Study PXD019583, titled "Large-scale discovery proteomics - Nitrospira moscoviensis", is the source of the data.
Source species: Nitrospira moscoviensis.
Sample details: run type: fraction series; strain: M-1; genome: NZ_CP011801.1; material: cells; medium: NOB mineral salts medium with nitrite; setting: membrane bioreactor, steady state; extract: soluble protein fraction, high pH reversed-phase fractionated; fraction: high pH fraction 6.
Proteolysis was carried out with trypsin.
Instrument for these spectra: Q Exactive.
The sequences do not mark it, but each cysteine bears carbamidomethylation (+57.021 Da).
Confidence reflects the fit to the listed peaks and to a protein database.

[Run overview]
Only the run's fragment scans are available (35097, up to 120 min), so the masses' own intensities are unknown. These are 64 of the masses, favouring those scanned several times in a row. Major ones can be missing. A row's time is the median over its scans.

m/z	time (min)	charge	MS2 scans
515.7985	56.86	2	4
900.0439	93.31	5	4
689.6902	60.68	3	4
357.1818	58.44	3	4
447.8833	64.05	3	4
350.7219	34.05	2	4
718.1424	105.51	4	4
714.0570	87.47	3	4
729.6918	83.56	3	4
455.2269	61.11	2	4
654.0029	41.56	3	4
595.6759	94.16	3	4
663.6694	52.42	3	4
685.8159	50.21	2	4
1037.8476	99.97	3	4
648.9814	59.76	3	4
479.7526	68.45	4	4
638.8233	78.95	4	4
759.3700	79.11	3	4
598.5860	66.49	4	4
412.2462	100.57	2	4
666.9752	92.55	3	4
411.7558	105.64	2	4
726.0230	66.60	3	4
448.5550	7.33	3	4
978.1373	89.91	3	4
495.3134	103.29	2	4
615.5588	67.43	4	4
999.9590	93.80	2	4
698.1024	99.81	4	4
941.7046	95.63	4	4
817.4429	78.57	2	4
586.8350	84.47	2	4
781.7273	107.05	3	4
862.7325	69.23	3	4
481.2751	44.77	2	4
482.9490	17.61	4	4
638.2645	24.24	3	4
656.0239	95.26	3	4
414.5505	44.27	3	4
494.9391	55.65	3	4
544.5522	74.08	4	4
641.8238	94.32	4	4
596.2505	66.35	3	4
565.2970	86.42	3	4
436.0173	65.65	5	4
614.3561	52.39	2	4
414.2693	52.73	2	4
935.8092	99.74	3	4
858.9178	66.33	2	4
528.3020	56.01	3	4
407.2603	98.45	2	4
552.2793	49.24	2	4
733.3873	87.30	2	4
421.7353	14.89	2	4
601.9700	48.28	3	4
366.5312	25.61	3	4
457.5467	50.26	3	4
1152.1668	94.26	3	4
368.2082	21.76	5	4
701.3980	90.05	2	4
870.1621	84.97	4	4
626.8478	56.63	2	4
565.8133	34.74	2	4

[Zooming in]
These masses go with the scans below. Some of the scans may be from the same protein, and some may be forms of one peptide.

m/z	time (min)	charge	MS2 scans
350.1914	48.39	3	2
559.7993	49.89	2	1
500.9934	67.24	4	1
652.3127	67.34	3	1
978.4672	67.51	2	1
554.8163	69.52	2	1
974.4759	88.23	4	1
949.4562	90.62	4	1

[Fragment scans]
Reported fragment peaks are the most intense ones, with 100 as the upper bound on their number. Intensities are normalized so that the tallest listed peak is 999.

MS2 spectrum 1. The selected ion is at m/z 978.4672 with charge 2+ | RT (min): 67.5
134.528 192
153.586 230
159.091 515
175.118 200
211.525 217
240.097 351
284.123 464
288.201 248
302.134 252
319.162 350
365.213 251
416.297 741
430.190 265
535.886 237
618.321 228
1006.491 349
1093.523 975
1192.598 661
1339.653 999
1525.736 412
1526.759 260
Ions assigned: y3 +LRK at 416.297 | y8 at 1006.491 | y9 +S at 1093.523 | y10 +V at 1192.598 | y11 +F at 1339.653 | y12 +W at 1525.736 | b3 +ATE at 302.134 | b4 +Q at 430.190 | b3-H2O at 284.123 | imm(W) at 159.091
Call: ATEQWFVSMETNDLRK as its M+1 isotope
Confidence: 90%
Protein: Isoleucine--tRNA ligase (ileS, A0A0K2G8W7)

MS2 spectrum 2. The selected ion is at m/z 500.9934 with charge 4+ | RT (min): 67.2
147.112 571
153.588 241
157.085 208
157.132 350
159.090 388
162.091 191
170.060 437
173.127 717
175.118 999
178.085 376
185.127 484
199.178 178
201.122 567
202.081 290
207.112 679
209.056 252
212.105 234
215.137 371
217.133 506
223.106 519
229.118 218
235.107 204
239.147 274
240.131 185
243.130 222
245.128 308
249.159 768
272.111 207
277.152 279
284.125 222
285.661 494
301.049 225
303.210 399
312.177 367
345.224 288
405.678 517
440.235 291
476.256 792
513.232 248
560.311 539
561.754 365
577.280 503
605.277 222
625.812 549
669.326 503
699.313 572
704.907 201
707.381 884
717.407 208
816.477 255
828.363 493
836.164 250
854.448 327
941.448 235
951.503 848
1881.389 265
Ions assigned: y1 +R at 175.118 | y2 +H at 312.177 | y3 +Q at 440.235 | y6 +GSD at 699.313 | y7 +E at 828.363 | y8 +L at 941.448 | y3-NH3 2+ at 212.105 | y7-H2O 2+ at 405.678 | imm(W) at 159.090
Call: KWWPADLYLEGSDQHR
Confidence: 90%
Protein: Isoleucine--tRNA ligase (ileS, A0A0K2G8W7)

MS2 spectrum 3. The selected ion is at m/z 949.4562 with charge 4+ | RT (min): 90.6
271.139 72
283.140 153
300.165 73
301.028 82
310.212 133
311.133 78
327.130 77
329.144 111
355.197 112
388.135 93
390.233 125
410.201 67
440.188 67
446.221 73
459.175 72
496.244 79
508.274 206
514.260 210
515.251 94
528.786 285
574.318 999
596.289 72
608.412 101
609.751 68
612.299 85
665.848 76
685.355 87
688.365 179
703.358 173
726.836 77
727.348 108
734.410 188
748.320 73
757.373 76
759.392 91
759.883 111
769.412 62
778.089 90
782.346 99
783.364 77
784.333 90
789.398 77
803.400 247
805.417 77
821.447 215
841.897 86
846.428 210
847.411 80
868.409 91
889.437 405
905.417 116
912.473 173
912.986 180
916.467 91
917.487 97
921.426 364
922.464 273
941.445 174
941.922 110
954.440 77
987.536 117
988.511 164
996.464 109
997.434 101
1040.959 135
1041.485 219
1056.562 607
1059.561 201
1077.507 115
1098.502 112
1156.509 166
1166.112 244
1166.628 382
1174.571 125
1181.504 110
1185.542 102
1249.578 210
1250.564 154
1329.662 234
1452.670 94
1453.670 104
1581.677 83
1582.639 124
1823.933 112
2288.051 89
Ions assigned: y6 at 734.410 | y7 +S at 821.447 | y9 +HT at 1059.561 | y10 +D at 1174.571 | y12 +YD at 1452.670 | y12 2+ at 726.836 | y15 2+ +EVE at 905.417 | y18 2+ +AEA at 1040.959 | b6 at 608.412 | y13-H2O 2+ at 782.346 | y17-H2O 2+ at 996.464 | y12 isotope at 1453.670
Call: GLKPVLWCTQDQTALAEAEVEYDDHTSPSIYVR as its M+3 isotope
Confidence: 60%
Lower-ranked matches: GLKPVLWCTQDQ(deam)TALAEAEVEYDDHTSPSIYVR as its M+2 isotope, 15%; GLKPVLWCTQ(deam)DQTALAEAEVEYDDHTSPSIYVR as its M+2 isotope, 15%
Deamidation and a 13C precursor both add about 1 Da.
Protein: Isoleucine--tRNA ligase (ileS, A0A0K2G8W7)

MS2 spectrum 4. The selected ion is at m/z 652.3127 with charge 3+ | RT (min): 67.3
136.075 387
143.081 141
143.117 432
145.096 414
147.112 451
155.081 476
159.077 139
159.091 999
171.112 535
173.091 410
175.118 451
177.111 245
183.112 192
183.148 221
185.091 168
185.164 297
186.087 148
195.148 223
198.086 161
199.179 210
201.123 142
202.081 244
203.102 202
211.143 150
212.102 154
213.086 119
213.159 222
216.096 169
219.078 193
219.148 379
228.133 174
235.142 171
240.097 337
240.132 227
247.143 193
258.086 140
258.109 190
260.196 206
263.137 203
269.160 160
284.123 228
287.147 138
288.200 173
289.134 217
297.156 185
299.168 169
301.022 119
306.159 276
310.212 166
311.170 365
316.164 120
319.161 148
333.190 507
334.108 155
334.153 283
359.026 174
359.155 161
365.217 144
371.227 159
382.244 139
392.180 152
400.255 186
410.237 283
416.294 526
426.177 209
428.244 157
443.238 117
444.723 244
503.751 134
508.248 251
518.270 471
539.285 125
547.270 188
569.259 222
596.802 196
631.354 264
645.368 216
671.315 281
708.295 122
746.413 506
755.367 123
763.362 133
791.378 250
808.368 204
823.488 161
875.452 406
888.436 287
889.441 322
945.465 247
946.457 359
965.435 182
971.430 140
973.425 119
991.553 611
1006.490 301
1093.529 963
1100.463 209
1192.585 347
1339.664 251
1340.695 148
Ions assigned: y1 +K at 147.112 | y3 +LR at 416.294 | y5 +ND at 645.368 | y6 +T at 746.413 | y7 +E at 875.452 | y8 +M at 1006.490 | y8 2+ at 503.751 | y9 +S at 1093.529 | y9 2+ at 547.270 | y10 +V at 1192.585 | y10 2+ at 596.802 | y11 +F at 1339.664 | y12 2+ +W at 763.362 | b2 +AT at 173.091 | b2-H2O at 155.081 | b3-H2O at 284.123 | a2 at 145.096 | TEQ internal at 359.155 | imm(W) at 159.091
Call: ATEQWFVSMETNDLRK
Confidence: 99%
Protein: Isoleucine--tRNA ligase (ileS, A0A0K2G8W7)

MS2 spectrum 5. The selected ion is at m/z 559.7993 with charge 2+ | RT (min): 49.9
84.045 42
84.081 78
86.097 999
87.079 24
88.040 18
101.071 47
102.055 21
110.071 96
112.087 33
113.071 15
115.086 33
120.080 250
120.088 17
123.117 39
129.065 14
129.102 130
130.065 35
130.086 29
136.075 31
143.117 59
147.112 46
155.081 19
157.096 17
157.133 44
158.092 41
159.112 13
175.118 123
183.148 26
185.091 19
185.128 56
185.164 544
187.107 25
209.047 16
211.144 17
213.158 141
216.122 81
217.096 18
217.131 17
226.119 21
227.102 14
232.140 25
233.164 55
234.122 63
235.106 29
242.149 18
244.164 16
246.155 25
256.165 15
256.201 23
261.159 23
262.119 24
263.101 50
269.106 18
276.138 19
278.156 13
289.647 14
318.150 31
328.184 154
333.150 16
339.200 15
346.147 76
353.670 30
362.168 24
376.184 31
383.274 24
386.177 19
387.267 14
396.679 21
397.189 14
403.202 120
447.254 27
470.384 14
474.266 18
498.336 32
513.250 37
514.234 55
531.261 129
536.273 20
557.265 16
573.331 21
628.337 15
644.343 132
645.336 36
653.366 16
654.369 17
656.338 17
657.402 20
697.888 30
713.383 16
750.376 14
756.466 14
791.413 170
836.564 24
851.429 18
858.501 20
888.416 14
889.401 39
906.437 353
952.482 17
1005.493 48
Ions assigned: y1 +R at 175.118 | y2 +G at 232.140 | y4 +GN at 403.202 | y5 +Q at 531.261 | y6 +L at 644.343 | y7 +F at 791.413 | y8 +D at 906.437 | b2 +IV at 213.158 | b3 +D at 328.184 | y1-NH3 at 158.092 | y4-NH3 at 386.177 | y5-NH3 at 514.234 | a2 at 185.164 | FL-CO internal at 233.164 | DF-CO internal at 235.106 | LQ internal at 242.149 | FL internal at 261.159 | DF internal at 263.101 | VDF internal at 362.168 | DFL internal at 376.184 | imm(Q-NH3) at 84.045 | imm(L/I) at 86.097 | imm(D) at 88.040 | imm(Q) at 101.071 | imm(R-NH3) at 112.087 | imm(F) at 120.080
Call: IVDFLQGNGR
Confidence: 99%
Protein: Isoleucine--tRNA ligase (ileS, A0A0K2G8W7)

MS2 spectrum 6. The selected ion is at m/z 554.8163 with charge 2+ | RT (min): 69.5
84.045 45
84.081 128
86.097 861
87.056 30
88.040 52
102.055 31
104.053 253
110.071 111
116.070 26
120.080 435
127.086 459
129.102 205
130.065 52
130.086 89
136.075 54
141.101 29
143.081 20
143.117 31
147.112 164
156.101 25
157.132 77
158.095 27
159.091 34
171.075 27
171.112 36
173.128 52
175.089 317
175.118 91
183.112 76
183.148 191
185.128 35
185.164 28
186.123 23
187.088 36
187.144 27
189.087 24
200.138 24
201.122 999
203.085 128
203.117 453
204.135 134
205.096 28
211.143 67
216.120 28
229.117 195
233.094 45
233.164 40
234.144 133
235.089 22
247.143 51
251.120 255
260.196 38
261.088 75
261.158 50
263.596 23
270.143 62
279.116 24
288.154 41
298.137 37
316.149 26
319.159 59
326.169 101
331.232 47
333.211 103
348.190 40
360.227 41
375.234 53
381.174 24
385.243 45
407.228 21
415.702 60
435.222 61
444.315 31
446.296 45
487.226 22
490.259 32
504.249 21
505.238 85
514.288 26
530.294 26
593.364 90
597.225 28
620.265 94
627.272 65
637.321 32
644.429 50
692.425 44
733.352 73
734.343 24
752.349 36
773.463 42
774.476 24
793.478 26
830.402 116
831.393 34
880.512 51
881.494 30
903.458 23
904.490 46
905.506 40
Ions assigned: y1 +K at 147.112 | y2 +S at 234.144 | y3 +V at 333.211 | y4 +I at 446.296 | y5 +F at 593.364 | y6 +V at 692.425 | y7 +T at 793.478 | y8 +S at 880.512 | b2 +DL at 229.117 | b3 +S at 316.149 | y1-H2O at 129.102 | y1-NH3 at 130.086 | b3-H2O at 298.137 | a1 at 88.040 | a2 at 201.122 | a3 at 288.154 | TVF internal at 348.190 | VFI internal at 360.227 | STVF internal at 435.222 | imm(K-NH3) at 84.081 | imm(L/I) at 86.097 | imm(F) at 120.080
Call: DLSTVFIVSK
Confidence: 99%
Protein: Isoleucine--tRNA ligase (ileS, A0A0K2G8W7)
Probably mixed in: FMPLDWDGK (2+, m/z 554.76): y2 at 204.135 | b2 at 279.116 | y3 at 319.159 | y4 at 505.238 | y5 at 620.265 | y6 at 733.352 | y7 at 830.402

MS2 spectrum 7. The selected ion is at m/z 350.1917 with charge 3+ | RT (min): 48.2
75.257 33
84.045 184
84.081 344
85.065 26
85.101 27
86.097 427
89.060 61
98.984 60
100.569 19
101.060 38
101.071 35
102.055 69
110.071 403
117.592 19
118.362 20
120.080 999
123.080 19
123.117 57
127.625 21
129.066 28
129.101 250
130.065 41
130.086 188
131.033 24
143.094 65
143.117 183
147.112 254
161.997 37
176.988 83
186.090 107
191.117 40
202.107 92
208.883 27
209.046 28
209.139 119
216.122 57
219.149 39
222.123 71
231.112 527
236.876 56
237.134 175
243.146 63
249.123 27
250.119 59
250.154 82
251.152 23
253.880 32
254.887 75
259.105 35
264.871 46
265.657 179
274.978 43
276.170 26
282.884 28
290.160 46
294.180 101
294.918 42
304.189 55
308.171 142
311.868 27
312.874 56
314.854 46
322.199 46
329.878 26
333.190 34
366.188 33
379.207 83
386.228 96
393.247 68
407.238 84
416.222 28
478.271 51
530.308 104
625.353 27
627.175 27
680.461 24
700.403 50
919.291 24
Ions assigned: y1 +K at 147.112 | y2 +F at 294.180 | y3 +V at 393.247 | y4 +H at 530.308 | y4 2+ at 265.657 | y5 2+ +L at 322.199 | y7 2+ +AG at 386.228 | y1-H2O at 129.101 | y1-NH3 at 130.086 | y2-H2O at 276.170 | b2-H2O at 259.105 | a1 at 102.055 | a2 at 249.123 | AG-CO internal at 101.071 | AG internal at 129.066 | HV-CO internal at 209.139 | HV internal at 237.134 | GLH internal at 308.171 | AGLH internal at 379.207 | GLHV internal at 407.238 | imm(E-H2O) at 84.045 | imm(K-NH3) at 84.081 | imm(L/I) at 86.097 | imm(H) at 110.071 | imm(F) at 120.080
Call: EFAGLHVFK as its M+1 isotope
Confidence: 99%
Protein: Isoleucine--tRNA ligase (ileS, A0A0K2G8W7)

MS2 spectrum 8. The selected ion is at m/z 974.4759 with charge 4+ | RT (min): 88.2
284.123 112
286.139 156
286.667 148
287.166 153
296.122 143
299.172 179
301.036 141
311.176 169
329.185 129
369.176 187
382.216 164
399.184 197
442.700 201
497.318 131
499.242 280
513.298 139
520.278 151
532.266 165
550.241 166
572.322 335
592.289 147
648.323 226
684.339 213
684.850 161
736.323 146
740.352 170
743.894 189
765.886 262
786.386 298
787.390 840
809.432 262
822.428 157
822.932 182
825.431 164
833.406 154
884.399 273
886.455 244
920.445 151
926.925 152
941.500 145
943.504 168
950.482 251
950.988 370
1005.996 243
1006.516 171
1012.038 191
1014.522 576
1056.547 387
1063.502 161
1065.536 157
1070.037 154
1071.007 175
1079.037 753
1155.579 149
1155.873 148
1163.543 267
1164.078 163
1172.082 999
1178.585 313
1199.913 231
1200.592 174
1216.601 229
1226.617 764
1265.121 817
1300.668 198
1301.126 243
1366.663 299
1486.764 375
Ions assigned: y13 2+ at 765.886 | y14 2+ +L at 822.428 | y15 2+ +Q at 886.455 | y16 2+ +Q at 950.482 | y17 2+ +Q at 1014.522 | y18 2+ +E at 1079.037 | y19 2+ +W at 1172.082 | y20 2+ +W at 1265.121 | b3 +ANL at 299.172 | b7 at 809.432 | b11 2+ at 648.323 | b12 +A at 1366.663 | y16-H2O 2+ at 941.500 | y17-NH3 2+ at 1005.996 | y18-H2O 2+ at 1070.037 | PQR internal at 382.216 | y14 2+ isotope at 822.932 | y16 2+ isotope at 950.988
Call: ANLPQREPEM(ox)LAWWEQQQLYEQIQQAGQGRPR
Confidence: 90%
Protein: Isoleucine--tRNA ligase (ileS, A0A0K2G8W7)

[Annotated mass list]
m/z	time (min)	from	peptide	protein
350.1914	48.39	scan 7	EFAGLHVFK as its M+1 isotope	ileS
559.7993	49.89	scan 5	IVDFLQGNGR	ileS
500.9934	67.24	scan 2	KWWPADLYLEGSDQHR	ileS
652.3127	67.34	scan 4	ATEQWFVSMETNDLRK	ileS
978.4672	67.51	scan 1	ATEQWFVSMETNDLRK as its M+1 isotope	ileS
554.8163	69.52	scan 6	DLSTVFIVSK	ileS
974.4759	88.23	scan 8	ANLPQREPEM(ox)LAWWEQQQLYEQIQQAGQGRPR	ileS
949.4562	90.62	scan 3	GLKPVLWCTQDQTALAEAEVEYDDHTSPSIYVR as its M+3 isotope (uncertain)	ileS

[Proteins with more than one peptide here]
- Scans 1, 2, 3, 4, 5, 6, 7 and 8: 7 peptides of Isoleucine--tRNA ligase (ileS, A0A0K2G8W7). These scans cover residues 18-49, 180-212, 381-389, 394-403, 428-443, 566-581 and 875-884 of its 937 residues.